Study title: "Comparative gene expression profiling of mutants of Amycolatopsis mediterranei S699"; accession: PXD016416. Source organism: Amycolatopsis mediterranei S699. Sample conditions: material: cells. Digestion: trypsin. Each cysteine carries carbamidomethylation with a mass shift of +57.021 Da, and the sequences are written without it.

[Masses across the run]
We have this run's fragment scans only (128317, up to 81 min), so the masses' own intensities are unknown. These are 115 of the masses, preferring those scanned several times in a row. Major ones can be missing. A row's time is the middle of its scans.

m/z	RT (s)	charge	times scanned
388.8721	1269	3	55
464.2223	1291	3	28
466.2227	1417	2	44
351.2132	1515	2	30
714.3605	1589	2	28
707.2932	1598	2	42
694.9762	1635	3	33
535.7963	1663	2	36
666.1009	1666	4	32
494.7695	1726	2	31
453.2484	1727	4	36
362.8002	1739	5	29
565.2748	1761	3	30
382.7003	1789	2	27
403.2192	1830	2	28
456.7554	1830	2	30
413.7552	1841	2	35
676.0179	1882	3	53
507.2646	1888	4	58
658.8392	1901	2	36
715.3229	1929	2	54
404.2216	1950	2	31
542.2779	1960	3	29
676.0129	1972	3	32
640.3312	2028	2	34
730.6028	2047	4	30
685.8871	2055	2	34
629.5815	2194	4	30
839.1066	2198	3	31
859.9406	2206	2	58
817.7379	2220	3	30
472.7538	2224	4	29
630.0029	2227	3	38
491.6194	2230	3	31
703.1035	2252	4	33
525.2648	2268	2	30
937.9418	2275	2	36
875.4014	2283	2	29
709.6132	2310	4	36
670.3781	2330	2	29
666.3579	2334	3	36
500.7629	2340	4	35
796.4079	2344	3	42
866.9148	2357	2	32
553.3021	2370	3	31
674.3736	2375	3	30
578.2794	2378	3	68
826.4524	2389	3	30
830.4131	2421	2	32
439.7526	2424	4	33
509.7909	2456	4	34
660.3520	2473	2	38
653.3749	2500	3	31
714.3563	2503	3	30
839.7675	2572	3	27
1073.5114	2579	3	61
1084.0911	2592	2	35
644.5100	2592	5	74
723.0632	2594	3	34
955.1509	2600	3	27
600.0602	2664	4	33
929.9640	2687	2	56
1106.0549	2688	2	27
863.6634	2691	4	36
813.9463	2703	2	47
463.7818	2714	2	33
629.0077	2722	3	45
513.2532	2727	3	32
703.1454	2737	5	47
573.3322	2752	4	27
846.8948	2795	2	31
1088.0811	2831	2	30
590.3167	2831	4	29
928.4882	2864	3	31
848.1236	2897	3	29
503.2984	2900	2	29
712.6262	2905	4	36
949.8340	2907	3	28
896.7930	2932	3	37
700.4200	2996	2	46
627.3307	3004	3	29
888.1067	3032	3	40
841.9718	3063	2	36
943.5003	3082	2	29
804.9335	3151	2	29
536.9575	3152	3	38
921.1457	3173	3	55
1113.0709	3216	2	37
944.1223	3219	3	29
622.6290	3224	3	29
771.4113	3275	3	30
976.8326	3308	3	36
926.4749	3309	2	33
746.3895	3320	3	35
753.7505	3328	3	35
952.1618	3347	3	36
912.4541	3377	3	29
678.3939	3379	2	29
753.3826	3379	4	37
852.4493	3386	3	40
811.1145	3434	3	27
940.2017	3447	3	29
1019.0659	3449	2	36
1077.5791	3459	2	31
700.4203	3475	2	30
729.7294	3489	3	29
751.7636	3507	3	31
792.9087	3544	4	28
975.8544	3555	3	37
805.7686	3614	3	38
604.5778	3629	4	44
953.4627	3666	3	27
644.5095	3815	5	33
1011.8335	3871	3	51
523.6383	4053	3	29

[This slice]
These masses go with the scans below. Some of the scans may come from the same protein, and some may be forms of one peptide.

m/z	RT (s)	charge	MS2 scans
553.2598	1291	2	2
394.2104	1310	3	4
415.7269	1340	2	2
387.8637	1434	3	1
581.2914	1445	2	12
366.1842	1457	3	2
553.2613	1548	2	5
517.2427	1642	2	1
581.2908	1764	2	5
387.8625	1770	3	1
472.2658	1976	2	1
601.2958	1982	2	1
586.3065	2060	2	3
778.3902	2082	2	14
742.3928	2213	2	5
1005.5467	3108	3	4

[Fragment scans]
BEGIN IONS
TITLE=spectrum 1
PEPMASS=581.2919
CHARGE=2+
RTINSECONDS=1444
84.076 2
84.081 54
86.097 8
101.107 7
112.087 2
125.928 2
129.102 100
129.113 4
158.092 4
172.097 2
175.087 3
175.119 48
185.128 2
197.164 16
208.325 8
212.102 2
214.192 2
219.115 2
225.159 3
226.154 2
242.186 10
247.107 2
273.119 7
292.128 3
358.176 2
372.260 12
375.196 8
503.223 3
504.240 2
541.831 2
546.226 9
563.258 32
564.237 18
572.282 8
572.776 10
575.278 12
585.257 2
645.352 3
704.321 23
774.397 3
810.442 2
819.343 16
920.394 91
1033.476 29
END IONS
Interpretation: KITDEAEAER - firm, 99%
Annotated peaks: 84.081 [imm(K-NH3)]; 86.097 [imm(L/I)]; 101.107 [a(1)]; 112.087 [imm(R-NH3)]; 129.113 [imm(R)]; 158.092 [y(1)-NH3]; 175.119 [y(1)]; 214.192 [a(2)]; 225.159 [b(2)-NH3]; 242.186 [b(2)]; 375.196 [y(3)]; 504.240 [y(4)]; 572.282 [precursor-H2O++]; 572.776 [precursor-NH3++]; 575.278 [y(5)]; 704.321 [y(6)]; 819.343 [y(7)]; 920.394 [y(8)]; 1033.476 [y(9)]

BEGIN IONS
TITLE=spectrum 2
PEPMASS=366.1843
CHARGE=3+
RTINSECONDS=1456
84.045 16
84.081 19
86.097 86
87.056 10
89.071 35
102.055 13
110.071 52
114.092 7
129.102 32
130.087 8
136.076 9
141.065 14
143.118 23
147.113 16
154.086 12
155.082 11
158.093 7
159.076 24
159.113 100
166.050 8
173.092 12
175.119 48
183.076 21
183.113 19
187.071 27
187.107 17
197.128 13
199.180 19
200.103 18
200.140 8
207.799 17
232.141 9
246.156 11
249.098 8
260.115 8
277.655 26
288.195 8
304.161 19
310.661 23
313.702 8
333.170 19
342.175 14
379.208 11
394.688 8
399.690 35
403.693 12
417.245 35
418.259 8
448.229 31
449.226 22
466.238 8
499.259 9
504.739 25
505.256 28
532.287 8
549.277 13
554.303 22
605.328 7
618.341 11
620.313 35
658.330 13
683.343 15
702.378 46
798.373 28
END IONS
Interpretation: AQVDEHLER - firm, 99%
Annotated peaks: 84.045 [imm(E-H2O)]; 86.097 [imm(L/I)]; 102.055 [imm(E)]; 110.071 [imm(H)]; 158.093 [y(1)-NH3]; 175.119 [y(1)]; 183.076 [b(2)-NH3]; 200.103 [b(2)]; 277.655 [y(4)++]; 304.161 [y(2)]; 333.170 [y(5)-H2O++]; 342.175 [y(5)++]; 399.690 [y(6)++]; 417.245 [y(3)]; 449.226 [y(7)++]; 504.739 [y(8)-NH3++]; 554.303 [y(4)]; 683.343 [y(5)]; 798.373 [y(6)]

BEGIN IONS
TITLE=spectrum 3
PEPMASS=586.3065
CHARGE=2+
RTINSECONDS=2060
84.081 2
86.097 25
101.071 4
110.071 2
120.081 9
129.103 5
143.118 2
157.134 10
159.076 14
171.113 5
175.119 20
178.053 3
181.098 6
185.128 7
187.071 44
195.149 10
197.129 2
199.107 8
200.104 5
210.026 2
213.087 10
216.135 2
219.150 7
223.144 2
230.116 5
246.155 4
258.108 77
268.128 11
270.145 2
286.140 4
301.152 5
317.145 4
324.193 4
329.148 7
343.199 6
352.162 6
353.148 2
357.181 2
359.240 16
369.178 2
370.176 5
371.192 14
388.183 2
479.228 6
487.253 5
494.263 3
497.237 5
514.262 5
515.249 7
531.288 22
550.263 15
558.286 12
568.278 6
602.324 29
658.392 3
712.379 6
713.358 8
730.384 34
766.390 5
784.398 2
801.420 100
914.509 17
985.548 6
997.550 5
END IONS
Interpretation: DAAIAQAGDLAR - firm, 99%
Annotated peaks: 86.097 [imm(L/I)]; 101.071 [imm(Q)]; 157.134 [internal-AI-CO]; 159.076 [a(2)]; 175.119 [y(1)]; 185.128 [internal-AI]; 187.071 [b(2)]; 200.104 [internal-AQ]; 230.116 [a(3)]; 246.155 [y(2)]; 258.108 [b(3)]; 286.140 [internal-GDL]; 343.199 [a(4)]; 357.181 [y(7)-NH3++]; 359.240 [y(3)]; 371.192 [b(4)]; 514.262 [y(5)-NH3]; 531.288 [y(5)]; 602.324 [y(6)]; 712.379 [y(7)-H2O]; 713.358 [y(7)-NH3]; 730.384 [y(7)]; 784.398 [y(8)-NH3]; 801.420 [y(8)]; 914.509 [y(9)]; 985.548 [y(10)]

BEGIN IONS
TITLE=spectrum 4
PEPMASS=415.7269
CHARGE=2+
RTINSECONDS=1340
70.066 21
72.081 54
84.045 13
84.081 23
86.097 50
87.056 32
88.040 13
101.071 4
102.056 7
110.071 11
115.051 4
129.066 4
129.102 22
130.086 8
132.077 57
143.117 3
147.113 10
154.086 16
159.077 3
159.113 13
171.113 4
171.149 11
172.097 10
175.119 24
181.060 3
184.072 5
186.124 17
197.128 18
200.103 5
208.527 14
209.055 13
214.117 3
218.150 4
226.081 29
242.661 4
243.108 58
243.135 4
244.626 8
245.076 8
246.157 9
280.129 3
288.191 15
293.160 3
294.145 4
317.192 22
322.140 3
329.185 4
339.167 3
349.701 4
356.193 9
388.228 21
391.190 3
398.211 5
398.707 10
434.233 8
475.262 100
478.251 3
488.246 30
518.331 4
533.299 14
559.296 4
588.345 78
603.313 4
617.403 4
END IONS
Interpretation: NQISAAAR - firm, 99%
Annotated peaks: 84.045 [imm(Q-NH3)]; 86.097 [imm(L/I)]; 87.056 [a(1)]; 101.071 [imm(Q)]; 159.077 [internal-SA]; 175.119 [y(1)]; 214.117 [internal-AAA]; 226.081 [b(2)-NH3]; 243.108 [b(2)]; 246.157 [y(2)]; 317.192 [y(3)]; 339.167 [b(3)-NH3]; 349.701 [y(7)-H2O++]; 356.193 [b(3)]; 388.228 [y(4)]; 475.262 [y(5)]; 588.345 [y(6)]

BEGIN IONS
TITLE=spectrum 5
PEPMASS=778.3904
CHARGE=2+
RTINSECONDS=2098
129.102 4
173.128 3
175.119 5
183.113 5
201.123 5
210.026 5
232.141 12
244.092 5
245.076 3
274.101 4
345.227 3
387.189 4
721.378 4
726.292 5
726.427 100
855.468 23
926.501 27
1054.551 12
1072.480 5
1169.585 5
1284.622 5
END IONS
Interpretation: ISADDQAEPGQVLGR - firm, 99%
Annotated peaks: 173.128 [a(2)]; 175.119 [y(1)]; 183.113 [b(2)-H2O]; 201.123 [b(2)]; 232.141 [y(2)]; 244.092 [internal-DQ]; 274.101 [internal-SAD]; 345.227 [y(3)]; 387.189 [b(4)]; 726.427 [y(7)]; 855.468 [y(8)]; 926.501 [y(9)]; 1054.551 [y(10)]; 1169.585 [y(11)]; 1284.622 [y(12)]

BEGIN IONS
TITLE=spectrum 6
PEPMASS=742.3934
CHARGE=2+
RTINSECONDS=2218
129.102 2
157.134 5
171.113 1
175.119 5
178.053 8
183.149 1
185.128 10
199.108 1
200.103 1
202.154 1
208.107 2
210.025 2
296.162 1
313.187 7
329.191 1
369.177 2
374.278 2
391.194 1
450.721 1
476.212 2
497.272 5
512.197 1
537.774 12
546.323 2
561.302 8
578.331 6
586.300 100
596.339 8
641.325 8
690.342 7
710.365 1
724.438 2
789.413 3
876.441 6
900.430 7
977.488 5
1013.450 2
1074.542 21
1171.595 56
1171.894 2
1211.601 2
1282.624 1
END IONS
Interpretation: LAQPPTSVEGLSER - firm, 99%
Annotated peaks: 157.134 [a(2)]; 171.113 [internal-GL]; 175.119 [y(1)]; 185.128 [b(2)]; 199.108 [internal-PT]; 200.103 [internal-AQ]; 296.162 [b(3)-NH3]; 313.187 [b(3)]; 391.194 [y(3)]; 537.774 [y(10)++]; 561.302 [y(5)]; 586.300 [y(11)++]; 641.325 [y(12)-H2O++]; 690.342 [y(6)]; 789.413 [y(7)]; 876.441 [y(8)]; 977.488 [y(9)]; 1074.542 [y(10)]; 1171.595 [y(11)]; 1282.624 [y(12)-NH3]

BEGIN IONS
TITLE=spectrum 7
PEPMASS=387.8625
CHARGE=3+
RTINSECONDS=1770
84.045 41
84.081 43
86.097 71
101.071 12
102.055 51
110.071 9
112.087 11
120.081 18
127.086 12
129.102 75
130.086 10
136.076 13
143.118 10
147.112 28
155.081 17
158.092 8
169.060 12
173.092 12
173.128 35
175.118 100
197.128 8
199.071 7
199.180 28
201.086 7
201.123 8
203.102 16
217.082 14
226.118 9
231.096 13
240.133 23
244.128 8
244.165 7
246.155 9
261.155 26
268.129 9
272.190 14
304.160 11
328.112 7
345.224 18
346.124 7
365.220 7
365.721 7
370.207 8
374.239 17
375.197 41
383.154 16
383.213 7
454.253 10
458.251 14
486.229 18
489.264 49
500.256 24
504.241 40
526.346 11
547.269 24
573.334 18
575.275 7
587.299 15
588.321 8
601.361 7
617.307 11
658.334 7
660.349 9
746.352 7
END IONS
The same neutral mass as scan 1, at another charge, but 5 min later. Shared peaks include scan 1's y(1), y(3), y(4) and y(5).
Interpretation: KITDEAEAER - firm, 99%
Annotated peaks: 84.045 [imm(E-H2O)]; 84.081 [imm(K-NH3)]; 86.097 [imm(L/I)]; 102.055 [imm(E)]; 112.087 [imm(R-NH3)]; 158.092 [y(1)-NH3]; 175.118 [y(1)]; 304.160 [y(2)]; 328.112 [internal-TDE-H2O]; 346.124 [internal-TDE]; 375.197 [y(3)]; 486.229 [y(4)-H2O]; 504.241 [y(4)]; 575.275 [y(5)]; 587.299 [b(5)]; 658.334 [b(6)]

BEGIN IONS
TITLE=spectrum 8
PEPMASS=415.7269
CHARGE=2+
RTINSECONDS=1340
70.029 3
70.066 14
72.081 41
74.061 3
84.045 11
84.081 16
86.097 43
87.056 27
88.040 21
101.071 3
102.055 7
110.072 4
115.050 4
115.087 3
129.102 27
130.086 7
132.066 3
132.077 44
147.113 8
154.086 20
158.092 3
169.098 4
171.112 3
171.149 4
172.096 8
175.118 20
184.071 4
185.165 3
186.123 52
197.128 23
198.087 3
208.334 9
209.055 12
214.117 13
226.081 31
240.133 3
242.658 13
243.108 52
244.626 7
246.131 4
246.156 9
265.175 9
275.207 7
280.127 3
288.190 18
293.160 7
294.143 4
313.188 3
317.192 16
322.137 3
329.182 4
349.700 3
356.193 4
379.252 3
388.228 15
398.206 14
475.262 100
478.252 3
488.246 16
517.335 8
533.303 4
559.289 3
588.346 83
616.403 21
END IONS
The same precursor as scan 4 and at about the same time. Recurring here: that scan's b(2), b(3), y(1), y(2), y(3), y(4), y(5) and y(6).
Interpretation: NQISAAAR - firm, 99%
Annotated peaks: 84.045 [imm(Q-NH3)]; 86.097 [imm(L/I)]; 87.056 [a(1)]; 101.071 [imm(Q)]; 158.092 [y(1)-NH3]; 175.118 [y(1)]; 214.117 [internal-AAA]; 226.081 [b(2)-NH3]; 243.108 [b(2)]; 246.156 [y(2)]; 317.192 [y(3)]; 329.182 [internal-QIS]; 349.700 [y(7)-H2O++]; 356.193 [b(3)]; 388.228 [y(4)]; 475.262 [y(5)]; 588.346 [y(6)]

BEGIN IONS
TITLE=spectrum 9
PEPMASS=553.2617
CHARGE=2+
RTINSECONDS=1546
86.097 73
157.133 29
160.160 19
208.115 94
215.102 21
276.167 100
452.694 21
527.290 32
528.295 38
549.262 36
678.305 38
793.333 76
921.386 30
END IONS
Interpretation: LAQDESADTR - firm, 99%
Annotated peaks: 86.097 [imm(L/I)]; 157.133 [a(2)]; 276.167 [y(2)]; 549.262 [y(5)]; 678.305 [y(6)]; 793.333 [y(7)]; 921.386 [y(8)]

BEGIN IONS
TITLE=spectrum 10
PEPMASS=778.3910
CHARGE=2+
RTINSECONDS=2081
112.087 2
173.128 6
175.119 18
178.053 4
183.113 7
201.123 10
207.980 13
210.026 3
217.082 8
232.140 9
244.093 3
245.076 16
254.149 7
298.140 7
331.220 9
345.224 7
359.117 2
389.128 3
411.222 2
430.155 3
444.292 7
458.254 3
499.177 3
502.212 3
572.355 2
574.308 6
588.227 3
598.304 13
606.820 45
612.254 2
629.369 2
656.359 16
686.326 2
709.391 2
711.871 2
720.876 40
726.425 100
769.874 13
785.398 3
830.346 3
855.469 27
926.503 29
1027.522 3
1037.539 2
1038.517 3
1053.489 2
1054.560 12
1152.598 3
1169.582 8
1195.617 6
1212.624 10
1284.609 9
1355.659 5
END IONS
Same precursor as scan 5 and at about the same time. Shared peaks include scan 5's y(2), y(3), y(7), y(8), y(9), y(10), y(11) and y(12).
Interpretation: ISADDQAEPGQVLGR - firm, 99%
Annotated peaks: 112.087 [imm(R-NH3)]; 173.128 [a(2)]; 175.119 [y(1)]; 183.113 [b(2)-H2O]; 201.123 [b(2)]; 232.140 [y(2)]; 244.093 [internal-DQ]; 254.149 [b(3)-H2O]; 298.140 [internal-AEP]; 345.224 [y(3)]; 359.117 [internal-DDQ]; 389.128 [internal-SADD]; 430.155 [internal-ADDQ]; 444.292 [y(4)]; 502.212 [b(5)]; 572.355 [y(5)]; 612.254 [b(6)-H2O]; 629.369 [y(6)]; 709.391 [y(7)-NH3]; 726.425 [y(7)]; 769.874 [precursor-NH3++]; 830.346 [b(8)]; 855.469 [y(8)]; 926.503 [y(9)]; 1037.539 [y(10)-NH3]; 1054.560 [y(10)]; 1169.582 [y(11)]; 1284.609 [y(12)]; 1355.659 [y(13)]

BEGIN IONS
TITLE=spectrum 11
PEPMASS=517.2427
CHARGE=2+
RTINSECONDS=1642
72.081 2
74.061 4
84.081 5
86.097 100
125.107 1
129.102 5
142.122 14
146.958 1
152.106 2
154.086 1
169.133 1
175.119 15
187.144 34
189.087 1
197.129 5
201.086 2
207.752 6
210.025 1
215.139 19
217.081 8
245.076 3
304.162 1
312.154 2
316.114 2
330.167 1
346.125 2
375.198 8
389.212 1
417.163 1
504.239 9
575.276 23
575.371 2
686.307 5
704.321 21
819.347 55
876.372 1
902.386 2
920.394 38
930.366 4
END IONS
Compared with scan 7, the neutral mass is about 128.09 Da lighter. The peaks in common include scan 7's y(1), y(2), y(3), y(4) and y(5).
Interpretation: ITDEAEAER - firm, 99%
Annotated peaks: 74.061 [imm(T)]; 86.097 [imm(L/I)]; 175.119 [y(1)]; 187.144 [a(2)]; 189.087 [internal-TD-CO]; 197.129 [b(2)-H2O]; 201.086 [internal-EA]; 215.139 [b(2)]; 217.081 [internal-TD]; 245.076 [internal-DE]; 304.162 [y(2)]; 312.154 [b(3)-H2O]; 316.114 [internal-DEA]; 330.167 [b(3)]; 346.125 [internal-TDE]; 375.198 [y(3)]; 417.163 [internal-TDEA]; 504.239 [y(4)]; 575.276 [y(5)]; 686.307 [y(6)-H2O]; 704.321 [y(6)]; 819.347 [y(7)]; 902.386 [y(8)-H2O]; 920.394 [y(8)]

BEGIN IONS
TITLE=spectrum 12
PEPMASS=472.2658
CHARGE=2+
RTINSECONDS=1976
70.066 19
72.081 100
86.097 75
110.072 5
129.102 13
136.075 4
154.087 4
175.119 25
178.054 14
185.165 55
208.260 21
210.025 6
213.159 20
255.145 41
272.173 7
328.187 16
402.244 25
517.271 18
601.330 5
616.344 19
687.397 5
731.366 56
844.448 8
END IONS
Interpretation: VLDVDGAVR - firm, 99%
Annotated peaks: 72.081 [imm(V)]; 86.097 [imm(L/I)]; 175.119 [y(1)]; 185.165 [a(2)]; 213.159 [b(2)]; 328.187 [b(3)]; 402.244 [y(4)]; 517.271 [y(5)]; 616.344 [y(6)]; 731.366 [y(7)]; 844.448 [y(8)]

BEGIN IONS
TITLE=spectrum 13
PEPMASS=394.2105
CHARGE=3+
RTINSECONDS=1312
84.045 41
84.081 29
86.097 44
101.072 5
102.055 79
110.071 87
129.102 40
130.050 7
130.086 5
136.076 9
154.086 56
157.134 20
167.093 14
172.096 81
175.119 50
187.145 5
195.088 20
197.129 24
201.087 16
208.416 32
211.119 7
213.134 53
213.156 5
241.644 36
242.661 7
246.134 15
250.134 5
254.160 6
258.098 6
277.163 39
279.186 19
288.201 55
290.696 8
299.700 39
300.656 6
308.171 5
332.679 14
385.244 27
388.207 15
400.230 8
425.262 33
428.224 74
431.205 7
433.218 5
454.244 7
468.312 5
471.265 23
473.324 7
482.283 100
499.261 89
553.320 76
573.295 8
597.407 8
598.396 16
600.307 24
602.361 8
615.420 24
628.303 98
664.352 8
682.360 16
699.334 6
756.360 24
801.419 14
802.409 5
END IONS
Interpretation: ARAEAEAGHIR - firm, 99%
Annotated peaks: 84.045 [imm(E-H2O)]; 86.097 [imm(L/I)]; 102.055 [imm(E)]; 110.071 [imm(H)]; 167.093 [internal-GH-CO]; 175.119 [y(1)]; 195.088 [internal-GH]; 201.087 [internal-AE]; 211.119 [b(2)-NH3]; 213.134 [y(3)++]; 241.644 [y(4)++]; 250.134 [b(5)++]; 277.163 [y(5)++]; 288.201 [y(2)]; 308.171 [internal-GHI]; 332.679 [y(6)-H2O++]; 388.207 [precursor-H2O+++]; 400.230 [a(4)]; 425.262 [y(3)]; 428.224 [b(4)]; 471.265 [a(5)]; 482.283 [y(4)]; 499.261 [b(5)]; 553.320 [y(5)]; 600.307 [a(6)]; 628.303 [b(6)]; 664.352 [y(6)-H2O]; 682.360 [y(6)]; 699.334 [b(7)]; 756.360 [b(8)]

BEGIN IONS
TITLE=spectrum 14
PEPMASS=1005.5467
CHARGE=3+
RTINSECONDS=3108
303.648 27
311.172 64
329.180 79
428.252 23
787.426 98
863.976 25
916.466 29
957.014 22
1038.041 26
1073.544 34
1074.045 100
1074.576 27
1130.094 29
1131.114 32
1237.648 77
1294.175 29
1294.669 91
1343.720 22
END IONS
Interpretation: VTQVLNTLAYADRPLSTAALEPSVELSR - good, 90%
Annotated peaks: 311.172 [b(3)-H2O]; 329.180 [b(3)]; 428.252 [b(4)]; 787.426 [y(7)]; 916.466 [y(8)]; 1038.041 [y(19)++]; 1073.544 [y(20)++]; 1130.094 [y(21)++]; 1237.648 [y(23)++]; 1294.175 [y(24)++]; 1343.720 [y(25)++]

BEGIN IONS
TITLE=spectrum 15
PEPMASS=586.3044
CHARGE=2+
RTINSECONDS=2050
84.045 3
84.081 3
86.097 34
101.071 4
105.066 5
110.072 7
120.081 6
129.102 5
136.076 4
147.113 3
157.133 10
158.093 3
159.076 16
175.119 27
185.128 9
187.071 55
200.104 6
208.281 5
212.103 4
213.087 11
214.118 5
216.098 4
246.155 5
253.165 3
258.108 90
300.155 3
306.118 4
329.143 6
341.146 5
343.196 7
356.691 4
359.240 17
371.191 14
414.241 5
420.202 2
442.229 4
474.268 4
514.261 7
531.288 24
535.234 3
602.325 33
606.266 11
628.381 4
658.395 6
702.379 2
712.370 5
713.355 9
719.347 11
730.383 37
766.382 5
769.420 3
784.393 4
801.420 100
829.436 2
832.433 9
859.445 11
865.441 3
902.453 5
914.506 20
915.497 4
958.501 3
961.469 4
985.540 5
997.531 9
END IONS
Same precursor as scan 3 and at about the same time. Shared peaks include scan 3's y(2), y(3), y(5), y(6), y(7), y(8), y(9) and y(10).
Interpretation: DAAIAQAGDLAR - firm, 99%
Annotated peaks: 84.045 [imm(Q-NH3)]; 86.097 [imm(L/I)]; 101.071 [imm(Q)]; 157.133 [internal-AI-CO]; 158.093 [y(1)-NH3]; 159.076 [a(2)]; 175.119 [y(1)]; 185.128 [internal-AI]; 187.071 [b(2)]; 200.104 [internal-AQ]; 246.155 [y(2)]; 258.108 [b(3)]; 300.155 [internal-DLA]; 343.196 [a(4)]; 356.691 [y(7)-H2O++]; 359.240 [y(3)]; 371.191 [b(4)]; 442.229 [b(5)]; 474.268 [y(4)]; 514.261 [y(5)-NH3]; 531.288 [y(5)]; 602.325 [y(6)]; 712.370 [y(7)-H2O]; 713.355 [y(7)-NH3]; 730.383 [y(7)]; 784.393 [y(8)-NH3]; 801.420 [y(8)]; 914.506 [y(9)]; 985.540 [y(10)]

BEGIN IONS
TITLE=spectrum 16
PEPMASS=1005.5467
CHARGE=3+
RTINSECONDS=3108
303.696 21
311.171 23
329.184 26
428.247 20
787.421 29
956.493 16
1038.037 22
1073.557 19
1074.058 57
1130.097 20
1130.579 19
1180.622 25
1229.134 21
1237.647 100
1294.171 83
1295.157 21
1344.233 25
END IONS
Same precursor as scan 14 and at about the same time. Shared peaks include scan 14's b(3), b(4), y(7), y(19)++, y(20)++, y(21)++, y(23)++ and y(24)++.
Interpretation: VTQVLNTLAYADRPLSTAALEPSVELSR - good, 90%
Annotated peaks: 311.171 [b(3)-H2O]; 329.184 [b(3)]; 428.247 [b(4)]; 787.421 [y(7)]; 956.493 [y(18)++]; 1038.037 [y(19)++]; 1073.557 [y(20)++]; 1130.097 [y(21)++]; 1180.622 [y(22)++]; 1229.134 [y(23)-NH3++]; 1237.647 [y(23)++]; 1294.171 [y(24)++]

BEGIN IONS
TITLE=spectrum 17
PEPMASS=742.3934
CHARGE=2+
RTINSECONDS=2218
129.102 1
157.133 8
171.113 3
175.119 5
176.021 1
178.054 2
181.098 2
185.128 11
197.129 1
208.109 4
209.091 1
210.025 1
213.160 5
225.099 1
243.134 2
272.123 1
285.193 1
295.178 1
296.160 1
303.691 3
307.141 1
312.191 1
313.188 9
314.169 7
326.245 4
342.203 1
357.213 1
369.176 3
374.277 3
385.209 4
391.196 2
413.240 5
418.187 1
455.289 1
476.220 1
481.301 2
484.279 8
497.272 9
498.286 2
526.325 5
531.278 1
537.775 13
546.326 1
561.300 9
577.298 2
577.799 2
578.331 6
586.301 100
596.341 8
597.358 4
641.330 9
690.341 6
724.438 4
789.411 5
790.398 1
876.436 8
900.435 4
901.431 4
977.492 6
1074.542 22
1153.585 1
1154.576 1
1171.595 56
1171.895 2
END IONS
The same precursor as scan 6 and at about the same time. Shared peaks include that scan's y(6), y(7), y(8), y(9), y(10), y(10)++, y(11) and y(11)++.
Interpretation: LAQPPTSVEGLSER - firm, 99%
Annotated peaks: 157.133 [a(2)]; 171.113 [internal-GL]; 175.119 [y(1)]; 185.128 [b(2)]; 285.193 [a(3)]; 295.178 [b(3)-H2O]; 296.160 [b(3)-NH3]; 313.188 [b(3)]; 385.209 [internal-PTSV]; 391.196 [y(3)]; 537.775 [y(10)++]; 561.300 [y(5)]; 577.298 [y(11)-H2O++]; 577.799 [y(11)-H2O++ isotope]; 586.301 [y(11)++]; 641.330 [y(12)-H2O++]; 690.341 [y(6)]; 789.411 [y(7)]; 876.436 [y(8)]; 977.492 [y(9)]; 1074.542 [y(10)]; 1153.585 [y(11)-H2O]; 1154.576 [y(11)-NH3]; 1171.595 [y(11)]

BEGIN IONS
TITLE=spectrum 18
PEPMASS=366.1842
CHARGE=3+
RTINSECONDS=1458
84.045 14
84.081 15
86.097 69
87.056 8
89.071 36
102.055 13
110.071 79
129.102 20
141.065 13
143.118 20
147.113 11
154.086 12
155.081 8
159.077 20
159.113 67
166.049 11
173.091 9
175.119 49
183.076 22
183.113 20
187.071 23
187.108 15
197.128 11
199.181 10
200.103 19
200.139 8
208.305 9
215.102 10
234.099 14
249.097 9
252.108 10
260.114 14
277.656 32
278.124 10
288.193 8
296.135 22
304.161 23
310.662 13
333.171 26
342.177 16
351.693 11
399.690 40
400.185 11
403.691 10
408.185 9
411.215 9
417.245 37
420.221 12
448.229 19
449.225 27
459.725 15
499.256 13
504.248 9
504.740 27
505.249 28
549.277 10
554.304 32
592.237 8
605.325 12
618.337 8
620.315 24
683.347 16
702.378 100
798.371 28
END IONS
Same precursor as scan 2 and at about the same time. Shared peaks include scan 2's y(3), y(4), y(4)++, y(5), y(5)++, y(6), y(6)++ and y(7)++.
Interpretation: AQVDEHLER - firm, 99%
Annotated peaks: 84.045 [imm(E-H2O)]; 86.097 [imm(L/I)]; 102.055 [imm(E)]; 110.071 [imm(H)]; 175.119 [y(1)]; 183.076 [b(2)-NH3]; 187.108 [internal-VD-CO]; 200.103 [b(2)]; 215.102 [internal-VD]; 277.656 [y(4)++]; 304.161 [y(2)]; 333.171 [y(5)-H2O++]; 342.177 [y(5)++]; 399.690 [y(6)++]; 417.245 [y(3)]; 449.225 [y(7)++]; 504.248 [y(8)-H2O++]; 504.740 [y(8)-NH3++]; 554.304 [y(4)]; 683.347 [y(5)]; 798.371 [y(6)]

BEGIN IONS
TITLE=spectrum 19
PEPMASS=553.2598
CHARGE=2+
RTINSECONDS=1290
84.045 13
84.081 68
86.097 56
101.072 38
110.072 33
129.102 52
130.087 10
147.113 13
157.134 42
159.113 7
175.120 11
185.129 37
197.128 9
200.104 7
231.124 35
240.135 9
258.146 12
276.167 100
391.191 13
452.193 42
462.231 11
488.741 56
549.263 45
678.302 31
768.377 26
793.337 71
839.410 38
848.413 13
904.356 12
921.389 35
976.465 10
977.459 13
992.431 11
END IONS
Same precursor as scan 9, but 4 min earlier. The peaks in common include that scan's y(2), y(5), y(6), y(7) and y(8).
Interpretation: LAQDESADTR - firm, 99%
Annotated peaks: 84.045 [imm(E-H2O)]; 86.097 [imm(L/I)]; 101.072 [imm(Q)]; 157.134 [a(2)]; 175.120 [y(1)]; 185.129 [b(2)]; 200.104 [internal-AQ]; 276.167 [y(2)]; 391.191 [y(3)]; 452.193 [y(8)-H2O++]; 462.231 [y(4)]; 549.263 [y(5)]; 678.302 [y(6)]; 793.337 [y(7)]; 904.356 [y(8)-NH3]; 921.389 [y(8)]; 992.431 [y(9)]

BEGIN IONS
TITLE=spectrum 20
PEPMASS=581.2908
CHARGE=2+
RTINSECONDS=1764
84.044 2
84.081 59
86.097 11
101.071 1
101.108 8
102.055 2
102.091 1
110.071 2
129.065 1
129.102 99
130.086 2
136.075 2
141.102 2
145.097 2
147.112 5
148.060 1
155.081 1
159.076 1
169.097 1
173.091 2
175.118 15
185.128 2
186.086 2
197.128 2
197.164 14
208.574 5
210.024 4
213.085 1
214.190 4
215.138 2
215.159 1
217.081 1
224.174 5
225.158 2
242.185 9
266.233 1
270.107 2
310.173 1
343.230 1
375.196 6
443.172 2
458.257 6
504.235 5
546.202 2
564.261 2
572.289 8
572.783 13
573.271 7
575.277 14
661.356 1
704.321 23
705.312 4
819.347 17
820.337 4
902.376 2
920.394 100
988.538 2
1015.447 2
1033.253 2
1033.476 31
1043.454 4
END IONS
The same neutral mass as scan 7, in a different charge state and at about the same time. Recurring here: scan 7's y(1), y(3), y(4) and y(5).
Interpretation: KITDEAEAER - firm, 99%
Annotated peaks: 84.044 [imm(E-H2O)]; 84.081 [imm(K-NH3)]; 86.097 [imm(L/I)]; 101.108 [a(1)]; 102.055 [imm(E)]; 175.118 [y(1)]; 197.128 [internal-IT-H2O]; 214.190 [a(2)]; 215.138 [internal-IT]; 217.081 [internal-TD]; 224.174 [b(2)-H2O]; 225.158 [b(2)-NH3]; 242.185 [b(2)]; 343.230 [b(3)]; 375.196 [y(3)]; 458.257 [b(4)]; 504.235 [y(4)]; 572.289 [precursor-H2O++]; 572.783 [precursor-NH3++]; 575.277 [y(5)]; 704.321 [y(6)]; 819.347 [y(7)]; 902.376 [y(8)-H2O]; 920.394 [y(8)]; 1033.476 [y(9)]

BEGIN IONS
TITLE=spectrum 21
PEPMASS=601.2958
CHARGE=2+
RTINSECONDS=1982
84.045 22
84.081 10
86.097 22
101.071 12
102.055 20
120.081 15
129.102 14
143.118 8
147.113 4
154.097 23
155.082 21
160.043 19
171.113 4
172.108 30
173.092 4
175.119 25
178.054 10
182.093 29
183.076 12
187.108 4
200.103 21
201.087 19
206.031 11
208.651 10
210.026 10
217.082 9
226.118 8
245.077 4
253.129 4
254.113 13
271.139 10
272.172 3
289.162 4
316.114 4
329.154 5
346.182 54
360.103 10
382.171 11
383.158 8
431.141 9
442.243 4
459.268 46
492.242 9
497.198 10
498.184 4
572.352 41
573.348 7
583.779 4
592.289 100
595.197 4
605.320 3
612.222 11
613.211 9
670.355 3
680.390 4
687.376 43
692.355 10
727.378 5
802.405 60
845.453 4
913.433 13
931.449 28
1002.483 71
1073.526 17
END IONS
Interpretation: QAAEDDLLGNR - firm, 99%
Annotated peaks: 84.045 [imm(E-H2O)]; 86.097 [imm(L/I)]; 101.071 [a(1)]; 102.055 [imm(E)]; 143.118 [internal-LG-CO]; 171.113 [internal-LG]; 172.108 [a(2)]; 173.092 [internal-AE-CO]; 175.119 [y(1)]; 182.093 [b(2)-H2O]; 183.076 [b(2)-NH3]; 200.103 [b(2)]; 201.087 [internal-AE]; 217.082 [internal-ED-CO]; 245.077 [internal-ED]; 253.129 [b(3)-H2O]; 254.113 [b(3)-NH3]; 271.139 [b(3)]; 289.162 [y(2)]; 316.114 [internal-AED]; 329.154 [y(3)-NH3]; 346.182 [y(3)]; 360.103 [internal-EDD]; 382.171 [b(4)-H2O]; 383.158 [b(4)-NH3]; 431.141 [internal-AEDD]; 442.243 [y(4)-NH3]; 459.268 [y(4)]; 497.198 [b(5)-H2O]; 498.184 [b(5)-NH3]; 572.352 [y(5)]; 592.289 [precursor-H2O++]; 612.222 [b(6)-H2O]; 613.211 [b(6)-NH3]; 670.355 [y(6)-NH3]; 687.376 [y(6)]; 802.405 [y(7)]; 913.433 [b(9)]; 931.449 [y(8)]; 1002.483 [y(9)]; 1073.526 [y(10)]

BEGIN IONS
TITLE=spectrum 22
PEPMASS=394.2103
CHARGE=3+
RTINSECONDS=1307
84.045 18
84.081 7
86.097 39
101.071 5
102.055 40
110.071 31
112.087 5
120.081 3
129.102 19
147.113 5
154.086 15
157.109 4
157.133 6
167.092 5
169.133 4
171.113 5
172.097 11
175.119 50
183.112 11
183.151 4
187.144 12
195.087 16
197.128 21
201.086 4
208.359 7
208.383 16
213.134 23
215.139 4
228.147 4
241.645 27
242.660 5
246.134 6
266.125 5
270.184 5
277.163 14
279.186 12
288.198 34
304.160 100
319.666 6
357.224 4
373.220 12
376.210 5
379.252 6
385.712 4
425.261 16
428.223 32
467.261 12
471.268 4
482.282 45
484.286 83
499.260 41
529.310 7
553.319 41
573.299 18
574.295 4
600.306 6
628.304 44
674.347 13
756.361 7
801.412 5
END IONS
Same precursor as scan 13 and at about the same time. Recurring here: that scan's y(1), y(2), y(3), y(3)++, y(4), y(4)++, y(5) and y(5)++.
Interpretation: ARAEAEAGHIR - firm, 99%
Annotated peaks: 84.045 [imm(E-H2O)]; 86.097 [imm(L/I)]; 102.055 [imm(E)]; 110.071 [imm(H)]; 112.087 [imm(R-NH3)]; 157.109 [y(1)-H2O]; 167.092 [internal-GH-CO]; 175.119 [y(1)]; 195.087 [internal-GH]; 201.086 [internal-AE]; 213.134 [y(3)++]; 228.147 [b(2)]; 241.645 [y(4)++]; 266.125 [internal-AGH]; 277.163 [y(5)++]; 288.198 [y(2)]; 425.261 [y(3)]; 428.223 [b(4)]; 471.268 [a(5)]; 482.282 [y(4)]; 499.260 [b(5)]; 553.319 [y(5)]; 600.306 [a(6)]; 628.304 [b(6)]; 756.361 [b(8)]

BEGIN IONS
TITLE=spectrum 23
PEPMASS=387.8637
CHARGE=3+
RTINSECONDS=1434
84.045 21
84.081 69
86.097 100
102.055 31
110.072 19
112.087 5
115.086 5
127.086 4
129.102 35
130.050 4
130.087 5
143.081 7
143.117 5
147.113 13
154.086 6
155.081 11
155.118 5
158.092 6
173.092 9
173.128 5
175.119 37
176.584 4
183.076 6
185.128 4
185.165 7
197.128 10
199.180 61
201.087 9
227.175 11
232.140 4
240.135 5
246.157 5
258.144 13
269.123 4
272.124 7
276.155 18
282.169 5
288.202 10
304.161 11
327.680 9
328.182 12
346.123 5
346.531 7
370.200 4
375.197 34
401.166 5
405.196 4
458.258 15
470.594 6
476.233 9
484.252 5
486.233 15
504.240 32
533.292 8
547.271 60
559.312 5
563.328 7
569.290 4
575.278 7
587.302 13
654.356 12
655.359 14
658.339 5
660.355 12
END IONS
Same neutral mass as scan 1, at another charge and at about the same time. Shared peaks include that scan's y(1), y(3), y(4) and y(5).
Interpretation: KITDEAEAER - firm, 99%
Annotated peaks: 84.045 [imm(E-H2O)]; 84.081 [imm(K-NH3)]; 86.097 [imm(L/I)]; 102.055 [imm(E)]; 112.087 [imm(R-NH3)]; 158.092 [y(1)-NH3]; 175.119 [y(1)]; 272.124 [internal-AEA]; 304.161 [y(2)]; 346.123 [internal-TDE]; 375.197 [y(3)]; 401.166 [y(7)-H2O++]; 458.258 [b(4)]; 486.233 [y(4)-H2O]; 504.240 [y(4)]; 569.290 [b(5)-H2O]; 575.278 [y(5)]; 587.302 [b(5)]; 658.339 [b(6)]

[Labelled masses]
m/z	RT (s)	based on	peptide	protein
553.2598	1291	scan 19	LAQDESADTR	Chromosome segregation-related protein (A0A9R0NT11)
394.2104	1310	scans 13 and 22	ARAEAEAGHIR	Chromosome segregation-related protein (A0A9R0NT11)
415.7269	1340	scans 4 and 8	NQISAAAR	ATP-dependent DNA helicase RecQ (A0A9R0UC25)
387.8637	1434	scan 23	KITDEAEAER	Chromosome segregation-related protein (A0A9R0NT11)
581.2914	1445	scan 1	KITDEAEAER	Chromosome segregation-related protein (A0A9R0NT11)
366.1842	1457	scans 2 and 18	AQVDEHLER	Chromosome segregation-related protein (A0A9R0NT11)
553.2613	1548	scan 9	LAQDESADTR	Chromosome segregation-related protein (A0A9R0NT11)
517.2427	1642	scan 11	ITDEAEAER	Chromosome segregation-related protein (A0A9R0NT11)
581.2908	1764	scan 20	KITDEAEAER	Chromosome segregation-related protein (A0A9R0NT11)
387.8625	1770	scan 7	KITDEAEAER	Chromosome segregation-related protein (A0A9R0NT11)
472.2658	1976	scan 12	VLDVDGAVR	ATP-dependent DNA helicase RecQ (A0A9R0UC25)
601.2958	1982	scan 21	QAAEDDLLGNR	ATP-dependent DNA helicase RecQ (A0A9R0UC25)
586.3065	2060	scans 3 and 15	DAAIAQAGDLAR	Chromosome segregation-related protein (A0A9R0NT11)
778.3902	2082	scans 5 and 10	ISADDQAEPGQVLGR	ATP-dependent DNA helicase RecQ (A0A9R0UC25)
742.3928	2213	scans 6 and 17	LAQPPTSVEGLSER	Chromosome segregation-related protein (A0A9R0NT11)
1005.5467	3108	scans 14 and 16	VTQVLNTLAYADRPLSTAALEPSVELSR	ATP-dependent DNA helicase RecQ (A0A9R0UC25)

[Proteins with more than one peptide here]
- Scans 1, 2, 3, 6, 7, 9, 11, 13, 15, 17, 18, 19, 20, 22 and 23: 7 peptides of Chromosome segregation-related protein (RAM_07990, A0A9R0NT11). These scans cover residues 17-25, 38-49, 68-81, 88-108 and 153-162 of its 402 residues.
- Scans 4, 5, 8, 10, 12, 14, 16 and 21: 5 peptides of ATP-dependent DNA helicase RecQ (RAM_34350, A0A9R0UC25). These scans cover residues 87-94, 291-301, 377-404, 413-421 and 536-550 of its 703 residues.